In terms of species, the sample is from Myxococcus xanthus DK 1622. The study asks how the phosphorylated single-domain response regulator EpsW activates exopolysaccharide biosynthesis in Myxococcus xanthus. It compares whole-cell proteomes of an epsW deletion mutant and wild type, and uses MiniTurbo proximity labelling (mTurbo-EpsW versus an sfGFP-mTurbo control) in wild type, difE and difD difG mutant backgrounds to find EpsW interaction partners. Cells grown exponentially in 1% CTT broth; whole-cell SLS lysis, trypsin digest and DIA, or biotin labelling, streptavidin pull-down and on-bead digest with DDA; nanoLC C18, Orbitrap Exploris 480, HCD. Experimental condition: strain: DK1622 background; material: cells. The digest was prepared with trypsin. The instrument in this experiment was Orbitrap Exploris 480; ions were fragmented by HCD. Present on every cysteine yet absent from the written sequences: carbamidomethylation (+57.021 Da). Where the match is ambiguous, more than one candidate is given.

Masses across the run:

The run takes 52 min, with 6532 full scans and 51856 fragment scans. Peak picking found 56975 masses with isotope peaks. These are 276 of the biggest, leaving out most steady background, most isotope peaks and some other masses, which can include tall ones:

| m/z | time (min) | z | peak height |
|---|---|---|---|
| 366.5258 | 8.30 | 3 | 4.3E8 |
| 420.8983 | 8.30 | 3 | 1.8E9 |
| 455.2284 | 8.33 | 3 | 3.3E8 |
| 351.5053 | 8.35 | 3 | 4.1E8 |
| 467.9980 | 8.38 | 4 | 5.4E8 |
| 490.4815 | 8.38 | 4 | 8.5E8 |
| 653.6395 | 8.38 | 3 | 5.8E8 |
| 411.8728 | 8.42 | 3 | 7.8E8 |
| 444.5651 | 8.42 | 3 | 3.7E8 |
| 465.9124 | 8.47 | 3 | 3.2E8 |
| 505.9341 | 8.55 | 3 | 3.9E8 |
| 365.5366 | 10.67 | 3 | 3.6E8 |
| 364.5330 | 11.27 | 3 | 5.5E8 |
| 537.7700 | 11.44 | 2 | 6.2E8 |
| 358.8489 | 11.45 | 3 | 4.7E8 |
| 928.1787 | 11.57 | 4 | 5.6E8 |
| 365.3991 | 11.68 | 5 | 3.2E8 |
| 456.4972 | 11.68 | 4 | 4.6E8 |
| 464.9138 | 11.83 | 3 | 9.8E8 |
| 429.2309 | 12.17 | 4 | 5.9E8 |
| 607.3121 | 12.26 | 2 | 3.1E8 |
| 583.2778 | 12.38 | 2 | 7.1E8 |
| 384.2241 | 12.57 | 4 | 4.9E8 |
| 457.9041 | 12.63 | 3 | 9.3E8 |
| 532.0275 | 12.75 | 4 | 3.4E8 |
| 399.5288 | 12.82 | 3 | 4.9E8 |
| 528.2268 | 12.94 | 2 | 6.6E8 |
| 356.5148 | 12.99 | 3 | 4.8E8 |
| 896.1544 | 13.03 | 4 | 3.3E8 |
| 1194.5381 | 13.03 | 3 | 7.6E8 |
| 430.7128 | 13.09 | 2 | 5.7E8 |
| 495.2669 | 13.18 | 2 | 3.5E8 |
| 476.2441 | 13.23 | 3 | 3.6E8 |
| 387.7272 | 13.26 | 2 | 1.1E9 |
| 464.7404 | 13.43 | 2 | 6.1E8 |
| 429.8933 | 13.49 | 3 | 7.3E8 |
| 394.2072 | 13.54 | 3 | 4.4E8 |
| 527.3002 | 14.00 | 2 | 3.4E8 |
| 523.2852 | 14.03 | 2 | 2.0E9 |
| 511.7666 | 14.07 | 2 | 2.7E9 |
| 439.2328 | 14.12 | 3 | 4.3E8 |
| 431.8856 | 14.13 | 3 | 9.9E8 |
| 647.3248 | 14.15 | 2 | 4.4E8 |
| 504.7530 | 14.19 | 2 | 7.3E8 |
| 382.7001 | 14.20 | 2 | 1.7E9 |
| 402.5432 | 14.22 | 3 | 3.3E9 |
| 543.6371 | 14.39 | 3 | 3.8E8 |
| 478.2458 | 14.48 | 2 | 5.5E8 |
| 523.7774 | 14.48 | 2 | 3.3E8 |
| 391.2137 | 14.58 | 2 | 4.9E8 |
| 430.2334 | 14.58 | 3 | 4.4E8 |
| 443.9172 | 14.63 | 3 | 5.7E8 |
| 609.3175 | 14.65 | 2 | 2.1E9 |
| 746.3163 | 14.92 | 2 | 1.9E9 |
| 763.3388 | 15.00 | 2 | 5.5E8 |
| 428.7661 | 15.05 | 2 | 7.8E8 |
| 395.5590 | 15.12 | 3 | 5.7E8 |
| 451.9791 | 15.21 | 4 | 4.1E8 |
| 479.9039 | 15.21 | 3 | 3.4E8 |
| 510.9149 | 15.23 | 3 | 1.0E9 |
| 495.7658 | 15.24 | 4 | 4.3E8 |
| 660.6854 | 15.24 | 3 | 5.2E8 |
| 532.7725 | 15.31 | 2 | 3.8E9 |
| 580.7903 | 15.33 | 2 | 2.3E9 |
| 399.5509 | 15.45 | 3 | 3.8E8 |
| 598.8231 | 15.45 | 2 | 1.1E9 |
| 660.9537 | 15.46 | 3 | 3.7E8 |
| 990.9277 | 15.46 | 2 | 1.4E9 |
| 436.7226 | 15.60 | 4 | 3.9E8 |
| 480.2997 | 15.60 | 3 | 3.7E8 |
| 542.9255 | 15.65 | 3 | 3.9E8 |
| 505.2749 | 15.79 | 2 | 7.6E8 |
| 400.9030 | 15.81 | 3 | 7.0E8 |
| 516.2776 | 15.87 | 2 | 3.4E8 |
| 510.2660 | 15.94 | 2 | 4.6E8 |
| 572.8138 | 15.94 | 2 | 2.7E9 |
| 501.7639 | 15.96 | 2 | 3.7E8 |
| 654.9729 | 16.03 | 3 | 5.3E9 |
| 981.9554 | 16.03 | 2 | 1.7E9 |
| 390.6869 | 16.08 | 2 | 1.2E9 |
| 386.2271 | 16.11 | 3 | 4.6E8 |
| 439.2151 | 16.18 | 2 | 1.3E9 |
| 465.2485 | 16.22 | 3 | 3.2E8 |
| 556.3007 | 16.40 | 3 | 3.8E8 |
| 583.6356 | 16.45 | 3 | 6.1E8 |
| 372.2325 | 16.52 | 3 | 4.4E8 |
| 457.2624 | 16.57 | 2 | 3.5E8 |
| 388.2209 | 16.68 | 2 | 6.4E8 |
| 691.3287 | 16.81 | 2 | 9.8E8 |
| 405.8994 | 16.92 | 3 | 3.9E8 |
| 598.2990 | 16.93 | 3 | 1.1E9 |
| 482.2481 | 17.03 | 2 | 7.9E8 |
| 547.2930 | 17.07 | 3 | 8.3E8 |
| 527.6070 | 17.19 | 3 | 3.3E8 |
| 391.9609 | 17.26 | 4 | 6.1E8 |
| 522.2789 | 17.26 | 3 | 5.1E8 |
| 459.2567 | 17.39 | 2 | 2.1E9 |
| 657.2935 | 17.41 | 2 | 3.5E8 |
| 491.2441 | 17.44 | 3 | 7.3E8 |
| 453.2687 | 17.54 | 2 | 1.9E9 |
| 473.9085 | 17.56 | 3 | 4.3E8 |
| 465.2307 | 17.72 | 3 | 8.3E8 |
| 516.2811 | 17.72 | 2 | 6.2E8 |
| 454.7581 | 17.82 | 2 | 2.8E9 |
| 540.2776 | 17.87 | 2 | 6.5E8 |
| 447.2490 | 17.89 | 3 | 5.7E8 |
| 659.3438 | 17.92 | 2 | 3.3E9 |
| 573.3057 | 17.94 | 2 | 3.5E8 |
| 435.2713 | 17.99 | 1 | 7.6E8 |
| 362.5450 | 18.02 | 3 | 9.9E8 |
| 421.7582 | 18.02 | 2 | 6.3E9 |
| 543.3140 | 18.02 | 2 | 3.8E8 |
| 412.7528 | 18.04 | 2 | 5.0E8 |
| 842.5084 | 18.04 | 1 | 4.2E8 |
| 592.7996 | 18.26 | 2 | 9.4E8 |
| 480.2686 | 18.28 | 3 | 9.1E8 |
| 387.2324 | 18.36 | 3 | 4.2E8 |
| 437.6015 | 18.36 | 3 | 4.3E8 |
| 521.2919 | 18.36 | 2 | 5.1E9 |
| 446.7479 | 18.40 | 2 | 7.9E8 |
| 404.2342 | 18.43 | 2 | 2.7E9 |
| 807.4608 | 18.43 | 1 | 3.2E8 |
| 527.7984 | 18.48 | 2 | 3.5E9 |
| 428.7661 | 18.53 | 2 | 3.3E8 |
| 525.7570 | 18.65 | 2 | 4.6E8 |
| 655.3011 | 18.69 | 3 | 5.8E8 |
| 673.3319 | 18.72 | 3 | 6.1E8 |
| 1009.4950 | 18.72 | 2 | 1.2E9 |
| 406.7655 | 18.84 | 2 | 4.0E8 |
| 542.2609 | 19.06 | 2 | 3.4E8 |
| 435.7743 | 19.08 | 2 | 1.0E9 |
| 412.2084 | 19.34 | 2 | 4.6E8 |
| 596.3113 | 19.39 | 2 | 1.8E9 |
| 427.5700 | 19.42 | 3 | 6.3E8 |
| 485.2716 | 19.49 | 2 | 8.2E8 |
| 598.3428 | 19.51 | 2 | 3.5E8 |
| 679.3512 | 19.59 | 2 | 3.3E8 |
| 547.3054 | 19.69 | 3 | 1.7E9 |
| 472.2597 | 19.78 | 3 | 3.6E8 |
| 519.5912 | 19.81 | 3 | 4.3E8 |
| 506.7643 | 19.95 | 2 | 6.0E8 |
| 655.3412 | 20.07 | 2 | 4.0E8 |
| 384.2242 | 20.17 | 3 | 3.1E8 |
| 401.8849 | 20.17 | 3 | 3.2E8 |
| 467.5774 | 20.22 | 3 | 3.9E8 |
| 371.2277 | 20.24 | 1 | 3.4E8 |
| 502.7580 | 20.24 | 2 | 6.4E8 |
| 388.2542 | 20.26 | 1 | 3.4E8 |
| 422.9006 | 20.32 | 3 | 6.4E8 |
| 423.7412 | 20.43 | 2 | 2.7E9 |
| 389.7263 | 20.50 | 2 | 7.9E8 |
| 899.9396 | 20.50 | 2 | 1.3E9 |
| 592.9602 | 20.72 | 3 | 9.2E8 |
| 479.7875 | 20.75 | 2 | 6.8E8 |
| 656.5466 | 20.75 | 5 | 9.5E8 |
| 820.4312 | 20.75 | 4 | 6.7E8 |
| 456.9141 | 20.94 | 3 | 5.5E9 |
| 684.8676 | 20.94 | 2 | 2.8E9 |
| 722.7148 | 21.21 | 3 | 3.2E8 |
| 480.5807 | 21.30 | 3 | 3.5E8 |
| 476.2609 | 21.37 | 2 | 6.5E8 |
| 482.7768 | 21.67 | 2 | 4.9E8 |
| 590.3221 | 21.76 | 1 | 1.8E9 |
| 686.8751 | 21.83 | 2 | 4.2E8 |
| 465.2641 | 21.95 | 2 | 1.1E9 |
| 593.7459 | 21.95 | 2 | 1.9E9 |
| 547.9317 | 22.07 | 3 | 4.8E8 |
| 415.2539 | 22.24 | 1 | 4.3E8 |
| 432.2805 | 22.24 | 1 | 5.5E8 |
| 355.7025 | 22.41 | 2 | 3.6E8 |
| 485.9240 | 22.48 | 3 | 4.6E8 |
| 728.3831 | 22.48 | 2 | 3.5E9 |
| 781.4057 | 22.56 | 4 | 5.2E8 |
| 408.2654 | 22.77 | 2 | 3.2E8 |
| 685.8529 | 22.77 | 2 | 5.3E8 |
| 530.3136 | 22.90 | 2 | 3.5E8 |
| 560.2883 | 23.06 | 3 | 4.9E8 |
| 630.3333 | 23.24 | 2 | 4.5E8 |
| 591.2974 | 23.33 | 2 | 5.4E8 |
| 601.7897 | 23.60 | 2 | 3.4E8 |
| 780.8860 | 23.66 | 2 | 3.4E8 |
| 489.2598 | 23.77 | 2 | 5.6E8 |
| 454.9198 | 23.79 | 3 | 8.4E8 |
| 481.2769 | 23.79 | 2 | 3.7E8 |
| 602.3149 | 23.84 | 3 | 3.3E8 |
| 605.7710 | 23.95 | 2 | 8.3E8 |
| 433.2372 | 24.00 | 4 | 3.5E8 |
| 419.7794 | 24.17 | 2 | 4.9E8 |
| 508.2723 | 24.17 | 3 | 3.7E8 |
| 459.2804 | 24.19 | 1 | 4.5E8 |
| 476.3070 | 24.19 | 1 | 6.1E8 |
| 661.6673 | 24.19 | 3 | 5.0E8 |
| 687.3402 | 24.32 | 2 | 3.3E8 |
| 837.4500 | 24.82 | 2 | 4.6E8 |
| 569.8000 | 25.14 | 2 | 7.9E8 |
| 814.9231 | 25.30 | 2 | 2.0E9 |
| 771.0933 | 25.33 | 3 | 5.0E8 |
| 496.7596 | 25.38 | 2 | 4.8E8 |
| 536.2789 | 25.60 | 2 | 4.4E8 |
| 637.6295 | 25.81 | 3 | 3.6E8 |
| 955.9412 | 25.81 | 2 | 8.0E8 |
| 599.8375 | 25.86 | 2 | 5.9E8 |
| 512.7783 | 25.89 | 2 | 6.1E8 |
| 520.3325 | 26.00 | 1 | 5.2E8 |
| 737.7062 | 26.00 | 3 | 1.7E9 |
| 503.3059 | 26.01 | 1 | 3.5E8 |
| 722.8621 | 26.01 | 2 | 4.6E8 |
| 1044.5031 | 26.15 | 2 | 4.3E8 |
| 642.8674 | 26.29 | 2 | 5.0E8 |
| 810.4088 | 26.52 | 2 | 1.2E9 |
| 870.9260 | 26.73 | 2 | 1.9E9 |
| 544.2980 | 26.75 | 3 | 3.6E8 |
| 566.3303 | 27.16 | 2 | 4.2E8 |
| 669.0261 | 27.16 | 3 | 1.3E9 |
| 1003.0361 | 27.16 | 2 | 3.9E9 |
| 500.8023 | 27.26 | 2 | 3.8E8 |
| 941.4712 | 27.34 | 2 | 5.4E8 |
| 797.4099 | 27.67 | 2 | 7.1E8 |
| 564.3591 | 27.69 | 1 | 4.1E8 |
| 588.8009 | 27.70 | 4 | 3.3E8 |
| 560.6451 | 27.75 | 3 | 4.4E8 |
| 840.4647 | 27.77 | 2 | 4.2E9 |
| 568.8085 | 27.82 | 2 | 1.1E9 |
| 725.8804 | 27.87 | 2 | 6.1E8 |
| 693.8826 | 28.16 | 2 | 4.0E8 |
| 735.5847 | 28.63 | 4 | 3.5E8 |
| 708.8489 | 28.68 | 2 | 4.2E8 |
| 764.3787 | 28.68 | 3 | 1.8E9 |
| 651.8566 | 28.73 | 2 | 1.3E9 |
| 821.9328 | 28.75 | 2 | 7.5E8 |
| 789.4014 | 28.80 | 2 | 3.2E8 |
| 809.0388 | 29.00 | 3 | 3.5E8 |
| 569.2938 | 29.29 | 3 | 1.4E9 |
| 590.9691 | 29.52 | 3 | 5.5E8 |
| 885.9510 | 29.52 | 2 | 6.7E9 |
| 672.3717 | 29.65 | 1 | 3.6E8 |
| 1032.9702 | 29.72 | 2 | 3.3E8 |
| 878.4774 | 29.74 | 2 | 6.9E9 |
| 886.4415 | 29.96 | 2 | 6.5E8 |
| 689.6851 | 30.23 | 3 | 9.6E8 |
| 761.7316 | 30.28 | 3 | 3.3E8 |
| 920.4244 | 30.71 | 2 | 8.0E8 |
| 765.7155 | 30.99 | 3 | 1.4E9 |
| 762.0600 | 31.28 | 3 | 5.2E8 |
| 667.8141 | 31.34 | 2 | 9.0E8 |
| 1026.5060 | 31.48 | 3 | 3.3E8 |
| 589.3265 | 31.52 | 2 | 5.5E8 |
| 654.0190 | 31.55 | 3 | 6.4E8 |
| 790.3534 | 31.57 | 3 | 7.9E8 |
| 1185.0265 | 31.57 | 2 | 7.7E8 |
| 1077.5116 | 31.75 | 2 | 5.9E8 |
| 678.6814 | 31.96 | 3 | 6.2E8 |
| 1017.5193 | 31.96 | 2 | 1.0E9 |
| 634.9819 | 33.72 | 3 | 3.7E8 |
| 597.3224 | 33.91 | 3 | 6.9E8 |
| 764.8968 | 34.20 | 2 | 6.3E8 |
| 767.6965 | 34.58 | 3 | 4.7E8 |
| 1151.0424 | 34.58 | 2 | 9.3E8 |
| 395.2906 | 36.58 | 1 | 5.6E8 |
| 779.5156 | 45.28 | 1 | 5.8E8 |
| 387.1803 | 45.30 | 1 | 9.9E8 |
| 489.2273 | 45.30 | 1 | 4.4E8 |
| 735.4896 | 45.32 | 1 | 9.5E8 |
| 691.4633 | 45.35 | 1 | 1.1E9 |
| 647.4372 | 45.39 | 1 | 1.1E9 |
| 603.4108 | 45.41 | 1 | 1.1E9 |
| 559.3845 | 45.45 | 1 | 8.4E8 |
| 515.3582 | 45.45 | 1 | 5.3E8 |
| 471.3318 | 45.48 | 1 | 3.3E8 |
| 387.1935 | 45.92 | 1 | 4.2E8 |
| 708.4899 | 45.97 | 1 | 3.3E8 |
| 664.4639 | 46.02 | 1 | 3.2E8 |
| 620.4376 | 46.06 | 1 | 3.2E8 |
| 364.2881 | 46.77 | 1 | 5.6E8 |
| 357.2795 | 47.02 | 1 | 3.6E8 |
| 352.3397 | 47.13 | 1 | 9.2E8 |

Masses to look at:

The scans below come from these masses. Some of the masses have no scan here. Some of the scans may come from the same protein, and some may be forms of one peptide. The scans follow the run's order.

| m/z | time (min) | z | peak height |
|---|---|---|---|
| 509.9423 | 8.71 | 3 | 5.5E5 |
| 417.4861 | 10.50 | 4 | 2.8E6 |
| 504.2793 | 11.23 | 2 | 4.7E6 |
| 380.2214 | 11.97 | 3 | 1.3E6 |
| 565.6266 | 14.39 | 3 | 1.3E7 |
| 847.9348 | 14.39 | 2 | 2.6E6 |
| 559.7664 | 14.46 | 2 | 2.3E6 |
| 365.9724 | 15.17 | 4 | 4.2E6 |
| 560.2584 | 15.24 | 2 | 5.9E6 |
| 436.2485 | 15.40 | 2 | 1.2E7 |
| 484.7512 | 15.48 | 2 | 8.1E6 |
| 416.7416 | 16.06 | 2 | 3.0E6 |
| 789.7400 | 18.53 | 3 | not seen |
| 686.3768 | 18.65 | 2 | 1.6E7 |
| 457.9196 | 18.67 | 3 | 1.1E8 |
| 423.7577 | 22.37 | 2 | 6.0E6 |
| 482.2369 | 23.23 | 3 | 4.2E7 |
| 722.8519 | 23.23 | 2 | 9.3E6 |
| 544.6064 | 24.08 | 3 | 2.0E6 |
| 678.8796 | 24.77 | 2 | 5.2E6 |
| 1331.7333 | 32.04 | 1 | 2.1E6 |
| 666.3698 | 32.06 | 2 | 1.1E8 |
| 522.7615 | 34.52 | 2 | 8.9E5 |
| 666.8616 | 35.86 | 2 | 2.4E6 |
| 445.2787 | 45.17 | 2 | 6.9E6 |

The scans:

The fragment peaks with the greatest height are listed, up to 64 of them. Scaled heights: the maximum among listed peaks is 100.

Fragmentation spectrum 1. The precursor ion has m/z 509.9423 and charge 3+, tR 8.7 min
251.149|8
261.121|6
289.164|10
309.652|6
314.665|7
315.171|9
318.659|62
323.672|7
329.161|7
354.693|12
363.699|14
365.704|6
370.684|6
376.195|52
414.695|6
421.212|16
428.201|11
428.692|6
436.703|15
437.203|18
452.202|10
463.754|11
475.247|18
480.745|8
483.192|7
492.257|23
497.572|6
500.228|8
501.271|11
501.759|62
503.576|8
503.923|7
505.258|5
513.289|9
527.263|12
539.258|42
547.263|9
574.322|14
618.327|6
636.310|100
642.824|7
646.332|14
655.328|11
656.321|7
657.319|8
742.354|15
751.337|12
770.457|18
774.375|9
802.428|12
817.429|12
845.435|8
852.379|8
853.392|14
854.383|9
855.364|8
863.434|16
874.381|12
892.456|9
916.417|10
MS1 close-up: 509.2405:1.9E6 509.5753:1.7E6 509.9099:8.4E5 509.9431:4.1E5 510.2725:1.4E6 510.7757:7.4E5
Call: GTRPDKADLVAQEK
ID confidence: 90%
What each peak is: b7-18^2 354.693 | b7^2 363.699 | b8^2 421.212 | y4 475.247 | b5 527.263 | y5 574.322 | b12-17^2 618.327 | y7 802.428

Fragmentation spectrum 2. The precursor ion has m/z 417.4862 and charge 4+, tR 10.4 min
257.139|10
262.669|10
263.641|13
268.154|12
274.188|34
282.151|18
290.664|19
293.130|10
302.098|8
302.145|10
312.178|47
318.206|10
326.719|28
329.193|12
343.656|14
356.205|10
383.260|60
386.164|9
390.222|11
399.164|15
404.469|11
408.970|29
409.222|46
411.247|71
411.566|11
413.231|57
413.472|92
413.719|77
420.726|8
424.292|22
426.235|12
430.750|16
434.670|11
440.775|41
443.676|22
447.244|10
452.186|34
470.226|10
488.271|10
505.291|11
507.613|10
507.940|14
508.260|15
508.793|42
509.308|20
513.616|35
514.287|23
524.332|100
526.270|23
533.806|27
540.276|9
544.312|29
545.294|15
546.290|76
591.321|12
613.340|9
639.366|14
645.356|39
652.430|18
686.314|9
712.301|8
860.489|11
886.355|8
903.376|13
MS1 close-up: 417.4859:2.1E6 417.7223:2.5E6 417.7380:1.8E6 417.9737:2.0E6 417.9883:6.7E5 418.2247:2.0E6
Call: KSLNHAGVSKVEIER
ID confidence: 90%
What each peak is: b5-17^2 282.151 | b5^2 290.664 | parent-17^4 413.231 | b4-17 426.235 | y7^2 430.750 | y9^2 508.793 | y14^3 513.616 | y10^2 544.312 | y4 546.290 | y5 645.356 | y7 860.489

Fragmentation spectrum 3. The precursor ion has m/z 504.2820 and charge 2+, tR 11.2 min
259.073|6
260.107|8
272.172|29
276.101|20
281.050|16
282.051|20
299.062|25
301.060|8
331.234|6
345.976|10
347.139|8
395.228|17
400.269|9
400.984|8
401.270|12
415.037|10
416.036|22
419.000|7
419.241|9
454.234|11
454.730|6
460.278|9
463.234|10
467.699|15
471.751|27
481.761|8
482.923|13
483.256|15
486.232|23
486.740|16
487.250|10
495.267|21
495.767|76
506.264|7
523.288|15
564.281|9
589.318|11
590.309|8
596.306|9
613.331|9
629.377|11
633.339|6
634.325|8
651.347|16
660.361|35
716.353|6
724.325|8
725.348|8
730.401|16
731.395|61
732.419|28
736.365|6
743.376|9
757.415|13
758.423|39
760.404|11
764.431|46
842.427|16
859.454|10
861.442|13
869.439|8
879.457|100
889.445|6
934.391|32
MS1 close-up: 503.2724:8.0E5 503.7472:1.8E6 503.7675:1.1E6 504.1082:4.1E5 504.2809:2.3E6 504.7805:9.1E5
Call: KDLQQFTK
ID confidence: 99%
What each peak is: y3 395.228 | parent-17^2 495.767 | y4-17 506.264 | y4 523.288 | b5-17 596.306 | b5 613.331 | y5-18 633.339 | y5-17 634.325 | y5 651.347 | b6-17 743.376 | b6 760.404 | y6 764.431 | b7 861.442 | y7 879.457

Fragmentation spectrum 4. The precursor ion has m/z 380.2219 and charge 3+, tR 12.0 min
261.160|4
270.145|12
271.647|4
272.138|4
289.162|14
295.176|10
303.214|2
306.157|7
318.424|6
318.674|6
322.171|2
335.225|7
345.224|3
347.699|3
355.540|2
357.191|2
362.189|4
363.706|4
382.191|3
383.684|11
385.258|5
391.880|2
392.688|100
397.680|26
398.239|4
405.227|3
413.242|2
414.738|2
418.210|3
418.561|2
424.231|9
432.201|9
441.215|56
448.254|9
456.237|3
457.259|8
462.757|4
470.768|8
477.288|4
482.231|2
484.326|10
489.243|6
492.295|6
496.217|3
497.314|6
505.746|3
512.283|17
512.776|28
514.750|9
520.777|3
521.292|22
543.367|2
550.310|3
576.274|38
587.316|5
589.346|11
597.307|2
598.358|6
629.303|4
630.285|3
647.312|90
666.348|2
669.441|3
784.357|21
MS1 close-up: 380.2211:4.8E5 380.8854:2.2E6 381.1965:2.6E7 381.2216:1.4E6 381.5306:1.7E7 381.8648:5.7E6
Call: GQKVHPIGFR
ID confidence: 90%
What each peak is: y5^2 295.176 | y6^2 363.706 | y7^2 413.242 | y8^2 477.288 | y4 492.295 | b5 550.310 | y5 589.346

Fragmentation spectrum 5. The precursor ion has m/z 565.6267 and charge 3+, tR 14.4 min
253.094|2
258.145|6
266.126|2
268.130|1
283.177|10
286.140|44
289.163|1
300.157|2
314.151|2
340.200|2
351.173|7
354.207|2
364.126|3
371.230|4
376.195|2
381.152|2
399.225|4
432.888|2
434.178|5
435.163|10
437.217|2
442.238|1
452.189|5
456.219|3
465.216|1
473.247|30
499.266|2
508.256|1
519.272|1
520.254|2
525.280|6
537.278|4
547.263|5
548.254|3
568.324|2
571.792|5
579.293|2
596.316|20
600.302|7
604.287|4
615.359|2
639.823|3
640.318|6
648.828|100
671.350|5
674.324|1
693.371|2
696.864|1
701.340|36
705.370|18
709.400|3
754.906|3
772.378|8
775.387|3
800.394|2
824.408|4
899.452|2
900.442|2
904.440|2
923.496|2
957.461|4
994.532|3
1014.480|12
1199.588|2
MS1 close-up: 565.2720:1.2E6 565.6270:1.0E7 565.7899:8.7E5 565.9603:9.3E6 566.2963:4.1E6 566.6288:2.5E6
Call: GEVLPGKGGQAPMPSNR
ID confidence: 99%
What each peak is: a3 258.145 | b3-18 268.130 | internal PGK 283.177 | b3 286.140 | y2 289.163 | internal PGKG 340.200 | y6^2 351.173 | a4 371.230 | y3 376.195 | b4 399.225 | y4-17 456.219 | y4 473.247 | internal PGKGGQ 525.280 | y11^2 571.792 | y12^2 600.302 | y5 604.287 | y13-18^2 639.823 | y13-17^2 640.318 | y13^2 648.828 | y14-17^2 696.864 | y6 701.340 | y14^2 705.370 | y15^2 754.906 | y7 772.378 | y8 900.442 | b10 923.496 | y9 957.461 | b11 994.532 | y10 1014.480 | y12 1199.588

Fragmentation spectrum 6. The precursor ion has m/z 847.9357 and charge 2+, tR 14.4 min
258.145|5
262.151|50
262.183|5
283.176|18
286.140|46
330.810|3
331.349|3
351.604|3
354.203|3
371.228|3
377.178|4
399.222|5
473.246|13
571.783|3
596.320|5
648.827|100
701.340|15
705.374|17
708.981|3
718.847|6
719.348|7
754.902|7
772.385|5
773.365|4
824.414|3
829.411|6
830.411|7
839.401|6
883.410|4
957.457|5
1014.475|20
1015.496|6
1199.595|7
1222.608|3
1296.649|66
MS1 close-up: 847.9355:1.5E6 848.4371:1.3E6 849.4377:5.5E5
Same neutral mass as scan 5, in a different charge state and at about the same time. Shared peaks include that scan's y7, y9, y10, y11^2, y12, y13^2, y14^2 and y15^2.
Call: GEVLPGKGGQAPMPSNR
ID confidence: 99%
What each peak is: a3 258.145 | internal PGK 283.176 | b3 286.140 | a4 371.228 | b4 399.222 | y4 473.246 | y11^2 571.783 | y13^2 648.827 | y6 701.340 | y14^2 705.374 | y15^2 754.902 | y7 772.385 | y8-17 883.410 | y9 957.457 | y10 1014.475 | y12 1199.595 | y13 1296.649

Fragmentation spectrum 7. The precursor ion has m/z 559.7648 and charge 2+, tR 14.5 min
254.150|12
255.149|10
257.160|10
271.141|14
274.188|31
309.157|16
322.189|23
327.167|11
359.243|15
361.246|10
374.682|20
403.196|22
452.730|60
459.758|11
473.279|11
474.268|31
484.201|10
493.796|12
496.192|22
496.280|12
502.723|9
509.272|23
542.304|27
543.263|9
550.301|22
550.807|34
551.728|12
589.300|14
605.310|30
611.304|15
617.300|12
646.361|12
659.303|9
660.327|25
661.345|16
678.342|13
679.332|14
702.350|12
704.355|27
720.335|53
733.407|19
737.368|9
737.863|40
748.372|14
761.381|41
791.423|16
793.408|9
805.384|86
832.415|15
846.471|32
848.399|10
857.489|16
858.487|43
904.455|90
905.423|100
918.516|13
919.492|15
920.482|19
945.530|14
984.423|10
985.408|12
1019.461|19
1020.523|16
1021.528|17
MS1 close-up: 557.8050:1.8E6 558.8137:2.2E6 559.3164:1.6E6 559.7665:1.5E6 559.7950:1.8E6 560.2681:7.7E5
Call: VNGQDMDLAR
ID confidence: 99%
What each peak is: b3 271.141 | y3 359.243 | y4 474.268 | y5 605.310 | y6 720.335 | y7 848.399 | y8 905.423 | y9 1019.461

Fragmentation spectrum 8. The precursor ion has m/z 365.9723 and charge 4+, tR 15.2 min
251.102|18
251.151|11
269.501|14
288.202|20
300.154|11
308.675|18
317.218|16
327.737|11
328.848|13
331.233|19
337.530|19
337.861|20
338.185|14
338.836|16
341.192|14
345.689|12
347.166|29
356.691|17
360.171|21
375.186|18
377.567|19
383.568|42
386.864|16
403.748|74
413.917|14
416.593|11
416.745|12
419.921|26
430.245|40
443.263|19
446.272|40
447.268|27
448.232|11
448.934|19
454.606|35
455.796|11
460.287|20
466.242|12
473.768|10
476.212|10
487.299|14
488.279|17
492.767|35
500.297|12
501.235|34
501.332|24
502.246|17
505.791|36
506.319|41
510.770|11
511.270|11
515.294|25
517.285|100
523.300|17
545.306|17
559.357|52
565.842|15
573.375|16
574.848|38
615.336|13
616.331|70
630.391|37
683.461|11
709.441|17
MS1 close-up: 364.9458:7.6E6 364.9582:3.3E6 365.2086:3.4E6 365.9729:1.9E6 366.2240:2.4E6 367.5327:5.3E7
Call: VNVHTARPGIVIGK
ID confidence: 60%
What each peak is: y3 317.218 | y11^3 383.568 | y12^3 416.593 | b12^3 419.921 | y13^3 454.606 | y9^2 455.796 | y10^2 506.319 | b10^2 523.300 | y11-18^2 565.842 | y11^2 574.848

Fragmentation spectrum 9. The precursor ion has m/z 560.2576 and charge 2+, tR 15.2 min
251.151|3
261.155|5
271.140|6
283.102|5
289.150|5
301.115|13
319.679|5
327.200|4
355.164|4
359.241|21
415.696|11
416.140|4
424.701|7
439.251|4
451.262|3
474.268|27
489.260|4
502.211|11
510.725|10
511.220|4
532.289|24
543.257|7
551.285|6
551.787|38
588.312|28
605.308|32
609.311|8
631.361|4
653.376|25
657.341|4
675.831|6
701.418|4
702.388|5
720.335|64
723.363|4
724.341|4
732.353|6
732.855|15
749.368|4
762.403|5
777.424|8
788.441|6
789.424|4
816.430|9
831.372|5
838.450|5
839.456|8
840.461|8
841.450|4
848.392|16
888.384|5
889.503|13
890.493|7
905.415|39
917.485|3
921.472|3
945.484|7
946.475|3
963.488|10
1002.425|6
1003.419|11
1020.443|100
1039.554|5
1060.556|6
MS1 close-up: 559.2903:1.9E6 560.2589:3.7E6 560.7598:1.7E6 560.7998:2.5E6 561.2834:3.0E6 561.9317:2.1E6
Against scan 7, this peptide measures about 0.99 Da heavier. Shared peaks include that scan's y3, y4, y5, y6, y7 and y8. Shifted by that mass: scan 7's y9 to 1020.443.
Call: VN[+0.9840]GQDMDLAR
ID confidence: 99%
What each peak is: internal N[+0.9840]GQ 301.115 | y3 359.241 | y7-18^2 415.696 | internal N[+0.9840]GQD 416.140 | y7^2 424.701 | y4 474.268 | y9-17^2 502.211 | y9^2 510.725 | y5 605.308 | y6 720.335 | y7-17 831.372 | y7 848.392 | y8-17 888.384 | y8 905.415 | y9-18 1002.425 | y9-17 1003.419 | y9 1020.443

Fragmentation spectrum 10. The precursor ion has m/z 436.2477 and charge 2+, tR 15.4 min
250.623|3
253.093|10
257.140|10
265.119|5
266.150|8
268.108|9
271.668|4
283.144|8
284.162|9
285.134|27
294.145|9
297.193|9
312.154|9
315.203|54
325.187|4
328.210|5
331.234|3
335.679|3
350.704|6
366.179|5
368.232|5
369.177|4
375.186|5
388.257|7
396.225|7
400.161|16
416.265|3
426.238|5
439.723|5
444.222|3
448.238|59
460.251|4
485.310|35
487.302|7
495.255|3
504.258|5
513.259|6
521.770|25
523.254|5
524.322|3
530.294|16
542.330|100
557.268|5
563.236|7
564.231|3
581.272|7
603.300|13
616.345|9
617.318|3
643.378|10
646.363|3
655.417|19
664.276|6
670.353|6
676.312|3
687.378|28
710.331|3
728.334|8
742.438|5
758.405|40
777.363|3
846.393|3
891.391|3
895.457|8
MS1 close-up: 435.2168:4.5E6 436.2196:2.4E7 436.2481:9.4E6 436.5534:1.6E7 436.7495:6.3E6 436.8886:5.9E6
Call: ESIGPGLAK
ID confidence: 99%
What each peak is: y6^2 271.668 | b3-18 312.154 | internal IGPG 325.187 | y7^2 328.210 | y3 331.234 | b4-18 369.177 | y4 388.257 | y5 485.310 | b6-18 523.254 | y6 542.330 | y7 655.417 | y8 742.438
Apparently also in the isolation window: TYFHDISQPAK/3 at m/z 436.22, with b2 265.119 | y3 315.203 | y5 530.294 | y6 643.378 | b5 664.276 | y7 758.405

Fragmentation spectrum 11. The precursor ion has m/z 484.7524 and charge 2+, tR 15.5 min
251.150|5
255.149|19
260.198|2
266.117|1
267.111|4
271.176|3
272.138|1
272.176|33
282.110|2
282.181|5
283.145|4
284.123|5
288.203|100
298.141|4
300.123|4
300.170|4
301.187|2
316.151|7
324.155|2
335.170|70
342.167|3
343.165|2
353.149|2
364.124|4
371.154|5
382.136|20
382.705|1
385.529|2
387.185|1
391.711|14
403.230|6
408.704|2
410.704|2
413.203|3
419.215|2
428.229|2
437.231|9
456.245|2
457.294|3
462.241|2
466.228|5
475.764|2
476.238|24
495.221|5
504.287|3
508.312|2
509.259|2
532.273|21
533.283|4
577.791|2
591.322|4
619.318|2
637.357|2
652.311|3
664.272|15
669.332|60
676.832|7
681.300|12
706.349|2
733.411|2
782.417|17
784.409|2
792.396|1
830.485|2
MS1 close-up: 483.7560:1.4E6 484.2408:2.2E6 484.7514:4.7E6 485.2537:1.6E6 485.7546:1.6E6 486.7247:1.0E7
Call: WLHEDIR
ID confidence: 99%
What each peak is: internal LH 251.150 | internal HE 267.111 | y2-17 271.176 | a2 272.176 | y2 288.203 | b2 300.170 | y5^2 335.170 | internal HED-18 364.124 | internal HED 382.136 | y6-18^2 382.705 | y6^2 391.711 | y3 403.230 | b3 437.231 | parent-17^2 476.238 | internal LHED 495.221 | y4 532.273 | y5-17 652.311 | y5 669.332 | b5 681.300 | y6 782.417

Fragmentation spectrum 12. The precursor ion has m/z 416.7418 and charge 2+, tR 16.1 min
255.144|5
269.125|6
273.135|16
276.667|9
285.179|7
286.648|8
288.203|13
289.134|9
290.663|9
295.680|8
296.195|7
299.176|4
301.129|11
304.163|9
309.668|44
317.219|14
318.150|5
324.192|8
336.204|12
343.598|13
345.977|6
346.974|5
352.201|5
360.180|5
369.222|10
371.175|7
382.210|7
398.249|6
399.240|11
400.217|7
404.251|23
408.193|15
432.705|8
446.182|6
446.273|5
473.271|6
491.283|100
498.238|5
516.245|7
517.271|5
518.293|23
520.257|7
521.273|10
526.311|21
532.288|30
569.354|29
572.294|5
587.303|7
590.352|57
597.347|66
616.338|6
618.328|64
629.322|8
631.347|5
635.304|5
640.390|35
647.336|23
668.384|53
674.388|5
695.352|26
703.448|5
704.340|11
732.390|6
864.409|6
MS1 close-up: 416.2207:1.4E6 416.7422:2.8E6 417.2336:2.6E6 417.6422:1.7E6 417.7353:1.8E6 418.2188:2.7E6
Call: ELVSSLGK
ID confidence: 90%
What each peak is: y6^2 295.680 | y3 317.219 | b3-18 324.192 | y4 404.251 | y5-18 473.271 | y5 491.283 | y6 590.352

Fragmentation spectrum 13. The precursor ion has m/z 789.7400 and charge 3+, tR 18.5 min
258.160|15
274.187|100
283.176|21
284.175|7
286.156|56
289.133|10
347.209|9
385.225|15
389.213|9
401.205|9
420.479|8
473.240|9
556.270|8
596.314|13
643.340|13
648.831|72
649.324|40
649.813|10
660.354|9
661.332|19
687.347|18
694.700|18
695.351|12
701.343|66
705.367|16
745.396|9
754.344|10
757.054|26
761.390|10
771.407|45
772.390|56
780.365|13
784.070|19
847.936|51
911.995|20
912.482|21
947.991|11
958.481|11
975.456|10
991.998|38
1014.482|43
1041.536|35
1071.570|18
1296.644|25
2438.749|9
Relative to scan 5, the neutral mass is about 672.34 Da heavier. Recurring here: scan 5's y4, y6, y7, y10, y13^2 and y14^2. Moved by the same mass: scan 5's b3 to 958.481 (b8 here), b4 to 1071.570 (b9 here).
Call: VWVCKGEVLPGKGGQAPMPSNR
ID confidence: 90%
What each peak is: a2 258.160 | internal PGK 283.176 | b2 286.156 | internal CK 289.133 | b3 385.225 | y4 473.240 | y13^2 648.831 | y6 701.343 | y14^2 705.367 | y7 772.390 | parent-17^3 784.070 | y17^2 847.936 | y18^2 911.995 | b18^2 947.991 | b8 958.481 | y19^2 991.998 | y10 1014.482 | y20^2 1041.536 | b9 1071.570 | y13 1296.644

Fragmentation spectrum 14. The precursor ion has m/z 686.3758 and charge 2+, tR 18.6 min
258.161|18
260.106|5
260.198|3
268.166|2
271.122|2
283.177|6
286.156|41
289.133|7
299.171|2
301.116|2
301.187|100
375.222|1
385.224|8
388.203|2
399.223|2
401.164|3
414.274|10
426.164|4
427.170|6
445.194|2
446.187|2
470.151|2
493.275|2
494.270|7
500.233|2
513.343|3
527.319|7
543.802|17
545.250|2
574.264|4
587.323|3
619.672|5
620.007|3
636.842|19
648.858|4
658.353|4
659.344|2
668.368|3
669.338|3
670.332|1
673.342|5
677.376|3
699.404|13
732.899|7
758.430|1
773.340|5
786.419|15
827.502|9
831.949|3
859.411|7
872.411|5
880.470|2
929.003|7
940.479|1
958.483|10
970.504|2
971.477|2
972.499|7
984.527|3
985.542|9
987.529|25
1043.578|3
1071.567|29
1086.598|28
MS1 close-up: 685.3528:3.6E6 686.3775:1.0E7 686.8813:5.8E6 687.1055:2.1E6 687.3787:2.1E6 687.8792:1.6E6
Relative to scan 13, the neutral mass is about 995.46 Da lighter. Shared peaks include that scan's b2, b3, b8 and b9. Moved by the same mass, divided by the ion's charge: that scan's y13 to 301.187 (y3 here), y19^2 to 494.270 (y9^2 here), y20^2 to 543.802 (y10^2 here).
Call: VWVCKGEVLPGK
ID confidence: 99%
What each peak is: a2 258.161 | internal VC 260.106 | internal LPG 268.166 | y3-18 283.177 | b2 286.156 | internal CK 289.133 | y3 301.187 | b3 385.224 | internal VCK 388.203 | internal GEVL 399.223 | y4 414.274 | internal WVC 446.187 | y9^2 494.270 | y5 513.343 | y10^2 543.802 | b4 545.250 | y11^2 636.842 | b5 673.342 | parent-18^2 677.376 | y7 699.404 | y8 827.502 | b7 859.411 | b8-18 940.479 | b8 958.483 | y9-17 970.504 | y9 987.529 | a9 1043.578 | b9 1071.567 | y10 1086.598

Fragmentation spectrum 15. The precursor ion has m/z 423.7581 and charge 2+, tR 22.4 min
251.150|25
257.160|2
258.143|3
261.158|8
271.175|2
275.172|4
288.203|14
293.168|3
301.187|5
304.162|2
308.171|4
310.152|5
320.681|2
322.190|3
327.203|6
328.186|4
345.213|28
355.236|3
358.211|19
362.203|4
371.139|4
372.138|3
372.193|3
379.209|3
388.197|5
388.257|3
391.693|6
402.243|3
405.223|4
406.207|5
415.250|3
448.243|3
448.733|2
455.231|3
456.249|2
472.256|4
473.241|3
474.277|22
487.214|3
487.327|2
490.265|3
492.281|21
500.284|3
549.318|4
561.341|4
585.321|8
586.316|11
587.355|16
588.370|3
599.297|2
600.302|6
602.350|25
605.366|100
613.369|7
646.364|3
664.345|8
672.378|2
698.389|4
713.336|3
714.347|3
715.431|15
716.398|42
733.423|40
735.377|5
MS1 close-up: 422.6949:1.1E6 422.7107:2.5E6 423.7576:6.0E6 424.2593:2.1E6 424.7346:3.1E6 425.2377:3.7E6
Call: LQIFTPK
ID confidence: 90%
What each peak is: internal IF 261.158 | y3-18 327.203 | y3-17 328.186 | y3 345.213 | b3 355.236 | y6-18^2 358.211 | internal QIFT 490.265 | y4 492.281 | y5-18 587.355 | y5 605.366 | y6-17 716.398 | y6 733.423
Apparently also in the isolation window: MIDVLQK/2 at m/z 423.74, with y2 275.172 | y3 388.257 | y4 487.327 | y5 602.350 | y6 715.431

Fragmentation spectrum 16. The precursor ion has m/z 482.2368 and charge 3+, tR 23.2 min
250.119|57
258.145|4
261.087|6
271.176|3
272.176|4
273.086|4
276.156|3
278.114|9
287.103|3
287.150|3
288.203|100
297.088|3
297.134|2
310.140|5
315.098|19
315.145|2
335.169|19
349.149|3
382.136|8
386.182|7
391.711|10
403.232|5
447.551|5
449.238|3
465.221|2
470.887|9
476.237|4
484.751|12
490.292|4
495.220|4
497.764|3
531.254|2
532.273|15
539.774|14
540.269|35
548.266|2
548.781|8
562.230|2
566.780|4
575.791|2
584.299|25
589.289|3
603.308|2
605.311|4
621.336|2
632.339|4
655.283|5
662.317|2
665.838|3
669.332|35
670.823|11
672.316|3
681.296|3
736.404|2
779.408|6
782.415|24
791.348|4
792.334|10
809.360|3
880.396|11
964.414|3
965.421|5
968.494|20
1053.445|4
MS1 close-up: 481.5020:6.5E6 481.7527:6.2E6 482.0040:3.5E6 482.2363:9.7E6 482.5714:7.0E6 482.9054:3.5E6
Compared with scan 11, the neutral mass is about 476.20 Da heavier. The peaks in common include that scan's y2, y3, y4, y5, y5^2, y6 and y6^2.
Call: NYAQWLHEDIR
ID confidence: 99%
What each peak is: a2 250.119 | b2-17 261.087 | y2-17 271.176 | b2 278.114 | internal QW-28 287.150 | y2 288.203 | internal QW 315.145 | y5^2 335.169 | b3 349.149 | internal HED 382.136 | internal AQW 386.182 | y6^2 391.711 | y3 403.232 | parent-18^3 476.237 | y7^2 484.751 | internal LHED 495.220 | y4 532.273 | y8-18^2 539.774 | y8-17^2 540.269 | y8^2 548.781 | y9-17^2 575.791 | y9^2 584.299 | y5 669.332 | y6 782.415 | y7 968.494

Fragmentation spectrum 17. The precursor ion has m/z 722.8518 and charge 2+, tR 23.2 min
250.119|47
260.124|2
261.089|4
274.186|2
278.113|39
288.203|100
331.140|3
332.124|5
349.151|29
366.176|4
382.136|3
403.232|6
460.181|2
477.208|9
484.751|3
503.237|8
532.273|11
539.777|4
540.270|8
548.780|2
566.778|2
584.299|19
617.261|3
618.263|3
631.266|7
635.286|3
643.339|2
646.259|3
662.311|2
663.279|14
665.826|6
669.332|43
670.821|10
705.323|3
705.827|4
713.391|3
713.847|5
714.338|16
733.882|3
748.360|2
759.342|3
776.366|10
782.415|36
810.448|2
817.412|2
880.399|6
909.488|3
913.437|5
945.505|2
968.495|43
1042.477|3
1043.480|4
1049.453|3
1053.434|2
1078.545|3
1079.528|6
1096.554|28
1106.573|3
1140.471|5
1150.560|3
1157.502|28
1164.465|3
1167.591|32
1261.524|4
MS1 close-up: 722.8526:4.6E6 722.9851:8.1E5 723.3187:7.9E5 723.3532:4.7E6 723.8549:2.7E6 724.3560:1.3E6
The same neutral mass as scan 16, in a different charge state and at about the same time. The peaks in common include scan 16's y3, y4, y5, y6, y7, y7^2, y8^2 and y9^2.
Call: NYAQWLHEDIR
ID confidence: 99%
What each peak is: a2 250.119 | b2-17 261.089 | b2 278.113 | y2 288.203 | b3-18 331.140 | b3-17 332.124 | b3 349.151 | internal HED 382.136 | y3 403.232 | b4-17 460.181 | b4 477.208 | y7^2 484.751 | y4 532.273 | y8-18^2 539.777 | y8-17^2 540.270 | y8^2 548.780 | y9^2 584.299 | b5-17 646.259 | y10^2 665.826 | y5 669.332 | parent-18^2 713.847 | parent-17^2 714.338 | b6-17 759.342 | b6 776.366 | y6 782.415 | b7 913.437 | y7 968.495 | b8 1042.477 | b8 iso1 1043.480 | y8-18 1078.545 | y8-17 1079.528 | y8 1096.554 | b9-17 1140.471 | y9-17 1150.560 | b9 1157.502 | y9 1167.591

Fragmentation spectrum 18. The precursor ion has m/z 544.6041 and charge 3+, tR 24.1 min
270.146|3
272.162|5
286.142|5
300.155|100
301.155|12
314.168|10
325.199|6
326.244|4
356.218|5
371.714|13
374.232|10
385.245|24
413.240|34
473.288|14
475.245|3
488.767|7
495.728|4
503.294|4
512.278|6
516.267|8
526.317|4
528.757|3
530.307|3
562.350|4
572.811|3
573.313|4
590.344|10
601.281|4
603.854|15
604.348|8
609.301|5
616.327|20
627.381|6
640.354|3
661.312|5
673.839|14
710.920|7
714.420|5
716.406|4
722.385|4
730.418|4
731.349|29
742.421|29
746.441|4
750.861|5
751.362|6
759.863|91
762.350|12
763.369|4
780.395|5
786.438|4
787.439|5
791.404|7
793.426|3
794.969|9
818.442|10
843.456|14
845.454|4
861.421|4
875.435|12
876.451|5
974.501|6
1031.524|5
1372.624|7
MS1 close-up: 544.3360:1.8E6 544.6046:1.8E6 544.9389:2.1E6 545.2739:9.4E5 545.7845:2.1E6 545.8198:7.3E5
Call: LGDDSLWDRAEGGLK
ID confidence: 99%
What each peak is: b3 286.142 | y4 374.232 | y9^2 516.267 | y10^2 572.811 | y10^2 iso1 573.313 | b6 601.281 | y11^2 616.327 | y12^2 673.839 | y7 730.418 | y13^2 731.349 | y14-18^2 750.861 | y14-17^2 751.362 | y14^2 759.863 | y8 845.454 | y9 1031.524 | b13 1372.624
Apparently also in the isolation window: VLLTADGGWR/2 at m/z 544.30, with b3 326.244 | y4 475.245 | y7 762.350 | y8 875.435

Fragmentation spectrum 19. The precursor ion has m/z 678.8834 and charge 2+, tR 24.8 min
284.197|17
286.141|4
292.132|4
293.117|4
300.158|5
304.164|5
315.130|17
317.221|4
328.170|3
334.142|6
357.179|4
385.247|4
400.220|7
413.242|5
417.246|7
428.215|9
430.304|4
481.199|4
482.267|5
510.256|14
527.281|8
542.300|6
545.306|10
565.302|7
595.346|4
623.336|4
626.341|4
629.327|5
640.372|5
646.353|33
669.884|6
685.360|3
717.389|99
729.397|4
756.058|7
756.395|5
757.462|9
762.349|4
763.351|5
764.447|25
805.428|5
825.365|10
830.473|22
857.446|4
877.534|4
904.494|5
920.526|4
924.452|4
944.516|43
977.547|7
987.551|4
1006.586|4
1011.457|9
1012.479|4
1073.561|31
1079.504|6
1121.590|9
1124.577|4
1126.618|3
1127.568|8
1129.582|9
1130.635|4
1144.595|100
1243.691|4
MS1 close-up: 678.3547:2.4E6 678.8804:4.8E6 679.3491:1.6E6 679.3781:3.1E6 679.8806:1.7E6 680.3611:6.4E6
Call: LVAENIATQLER
ID confidence: 90%
What each peak is: b3 284.197 | internal VAE 300.158 | y2 304.164 | internal AEN 315.130 | internal ENI 357.179 | a4 385.247 | y3-17 400.220 | b4 413.242 | y3 417.246 | internal AENI 428.215 | b5-17 510.256 | b5 527.281 | y4 545.306 | b6-17 623.336 | y5-17 629.327 | b6 640.372 | y5 646.353 | y6 717.389 | y7 830.473 | y8 944.516 | y9 1073.561 | y10-17 1127.568 | y10 1144.595

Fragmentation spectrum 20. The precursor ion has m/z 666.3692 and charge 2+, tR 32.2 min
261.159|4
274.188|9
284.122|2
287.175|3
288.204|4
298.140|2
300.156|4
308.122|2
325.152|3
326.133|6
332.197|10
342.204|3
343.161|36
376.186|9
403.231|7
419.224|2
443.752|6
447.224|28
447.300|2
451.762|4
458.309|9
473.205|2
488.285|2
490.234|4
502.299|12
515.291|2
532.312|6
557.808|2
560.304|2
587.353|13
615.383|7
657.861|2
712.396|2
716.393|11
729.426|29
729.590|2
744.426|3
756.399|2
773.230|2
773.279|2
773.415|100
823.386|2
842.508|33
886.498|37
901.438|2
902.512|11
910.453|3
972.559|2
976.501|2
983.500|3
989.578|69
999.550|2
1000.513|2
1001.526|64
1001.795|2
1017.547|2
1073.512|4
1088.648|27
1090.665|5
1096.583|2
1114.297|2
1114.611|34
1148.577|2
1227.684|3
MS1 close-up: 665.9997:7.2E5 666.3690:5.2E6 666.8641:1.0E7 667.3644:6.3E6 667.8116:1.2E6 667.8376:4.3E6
Call: NEVFLNIVEVR
ID confidence: 99%
What each peak is: y2 274.188 | b3-18 325.152 | b3-17 326.133 | internal IVE 342.204 | b3 343.161 | internal EVF 376.186 | y3 403.231 | b4-17 473.205 | internal FLNI 488.285 | b4 490.234 | y4 502.299 | y5 615.383 | parent-17^2 657.861 | y6-17 712.396 | y6 729.426 | y7 842.508 | y8-17 972.559 | y8 989.578 | y9 1088.648

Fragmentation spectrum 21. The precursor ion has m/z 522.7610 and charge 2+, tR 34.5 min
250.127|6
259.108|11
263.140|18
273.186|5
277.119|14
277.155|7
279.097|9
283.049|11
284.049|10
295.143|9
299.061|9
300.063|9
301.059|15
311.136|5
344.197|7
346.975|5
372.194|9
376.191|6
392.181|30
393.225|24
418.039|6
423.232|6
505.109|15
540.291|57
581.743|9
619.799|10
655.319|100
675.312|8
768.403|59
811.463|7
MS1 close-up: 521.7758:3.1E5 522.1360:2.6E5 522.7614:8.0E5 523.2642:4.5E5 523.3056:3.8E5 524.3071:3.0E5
Call: EFLDFFAR
ID confidence: 99%
What each peak is: b2-18 259.108 | b2 277.119 | internal FF 295.143 | b3-18 372.194 | y3 393.225 | y4 540.291 | y5 655.319 | y6 768.403

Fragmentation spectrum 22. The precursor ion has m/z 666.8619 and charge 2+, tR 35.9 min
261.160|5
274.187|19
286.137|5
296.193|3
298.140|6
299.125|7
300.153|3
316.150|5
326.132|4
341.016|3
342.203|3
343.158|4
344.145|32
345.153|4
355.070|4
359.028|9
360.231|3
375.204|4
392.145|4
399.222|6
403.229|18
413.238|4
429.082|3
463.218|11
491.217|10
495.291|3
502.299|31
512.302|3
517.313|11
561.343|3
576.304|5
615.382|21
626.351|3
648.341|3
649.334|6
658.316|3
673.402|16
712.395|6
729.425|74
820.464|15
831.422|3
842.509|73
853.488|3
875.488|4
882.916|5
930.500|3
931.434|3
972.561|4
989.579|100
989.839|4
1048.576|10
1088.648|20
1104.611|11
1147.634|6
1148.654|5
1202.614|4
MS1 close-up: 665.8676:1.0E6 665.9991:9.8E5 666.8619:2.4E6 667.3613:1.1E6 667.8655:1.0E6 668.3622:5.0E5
Against scan 20, the neutral mass is about 0.99 Da heavier. Recurring here: that scan's y2, y3, y4, y5, y6, y7, y8 and y9. Moved by the same mass: that scan's b3 to 344.145, b4 to 491.217.
Call: N[+0.9840]EVFLNIVEVR
ID confidence: 98%
What each peak is: internal FL 261.160 | y2 274.187 | a3 316.150 | b3-18 326.132 | internal IVE 342.203 | b3 344.145 | internal FLN 375.204 | y3 403.229 | a4 463.218 | b4 491.217 | y8^2 495.291 | y4 502.299 | y5 615.382 | y6-17 712.395 | y6 729.425 | b7 831.422 | y7 842.509 | b8 930.500 | y8-17 972.561 | y8 989.579 | y9 1088.648

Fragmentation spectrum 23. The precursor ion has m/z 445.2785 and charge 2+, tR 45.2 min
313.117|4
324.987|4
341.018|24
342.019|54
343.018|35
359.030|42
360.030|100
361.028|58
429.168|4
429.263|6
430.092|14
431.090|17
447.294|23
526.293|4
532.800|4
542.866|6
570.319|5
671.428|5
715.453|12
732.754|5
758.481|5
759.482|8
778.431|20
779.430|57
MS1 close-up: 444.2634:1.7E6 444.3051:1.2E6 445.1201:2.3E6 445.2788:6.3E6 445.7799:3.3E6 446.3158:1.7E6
Call: no confident match

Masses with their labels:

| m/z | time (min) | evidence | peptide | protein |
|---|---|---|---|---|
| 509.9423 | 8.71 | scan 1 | GTRPDKADLVAQEK | Caib/baif family protein (Q1DAU9) |
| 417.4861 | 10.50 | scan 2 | KSLNHAGVSKVEIER | rpsC |
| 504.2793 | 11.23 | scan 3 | KDLQQFTK | rpsC |
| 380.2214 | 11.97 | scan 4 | GQKVHPIGFR | rpsC |
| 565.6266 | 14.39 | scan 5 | GEVLPGKGGQAPMPSNR | rpsC |
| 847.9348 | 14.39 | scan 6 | GEVLPGKGGQAPMPSNR | rpsC |
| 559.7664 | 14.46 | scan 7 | VNGQDMDLAR | thrS |
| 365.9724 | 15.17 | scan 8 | VNVHTARPGIVIGK (uncertain) | rpsC, if the peptide is right |
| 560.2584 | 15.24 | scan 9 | VN[+0.9840]GQDMDLAR | thrS |
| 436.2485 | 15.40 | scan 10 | ESIGPGLAK | thrS |
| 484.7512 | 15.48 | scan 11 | WLHEDIR | rpsC |
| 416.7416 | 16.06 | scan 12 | ELVSSLGK | Caib/baif family protein (Q1DAU9) |
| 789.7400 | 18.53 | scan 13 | VWVCKGEVLPGKGGQAPMPSNR | rpsC |
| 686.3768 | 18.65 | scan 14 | VWVCKGEVLPGK | rpsC |
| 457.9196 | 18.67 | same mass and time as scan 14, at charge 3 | VWVCKGEVLPGK | rpsC |
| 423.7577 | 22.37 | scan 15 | LQIFTPK | thrS |
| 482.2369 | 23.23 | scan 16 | NYAQWLHEDIR | rpsC |
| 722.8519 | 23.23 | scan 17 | NYAQWLHEDIR | rpsC |
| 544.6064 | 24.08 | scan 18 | LGDDSLWDRAEGGLK | thrS |
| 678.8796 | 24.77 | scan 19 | LVAENIATQLER | rpsC |
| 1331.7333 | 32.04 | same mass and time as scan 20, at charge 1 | NEVFLNIVEVR | rpsC |
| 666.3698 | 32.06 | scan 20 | NEVFLNIVEVR | rpsC |
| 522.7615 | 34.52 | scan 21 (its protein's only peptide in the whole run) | EFLDFFAR | ABC transporter, ATP-binding protein (Q1CYC6) (rests on one peptide) |
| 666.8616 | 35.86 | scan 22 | N[+0.9840]EVFLNIVEVR | rpsC |
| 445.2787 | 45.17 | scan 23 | unlabelled | - |

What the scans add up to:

- Scans 1 and 12: 2 peptides of Caib/baif family protein (MXAN_1990, Q1DAU9). These scans cover residues 9-22 and 26-33 of its 168 residues.
- Scans 2, 3, 4, 5, 6, 11, 13, 14, 16, 17, 19, 20 and 22: 10 peptides of Small ribosomal subunit protein uS3 (rpsC, Q1D769). These scans cover residues 2-11, 27-37, 44-58, 88-106, 114-125 and 199-220 of its 220 residues. Scan 8 may belong here too.
- Scans 7, 9, 10, 15 and 18: 4 peptides of Threonine--tRNA ligase (thrS, Q1D6E3). These scans cover residues 29-37, 44-53, 61-67 and 435-449 of its 642 residues.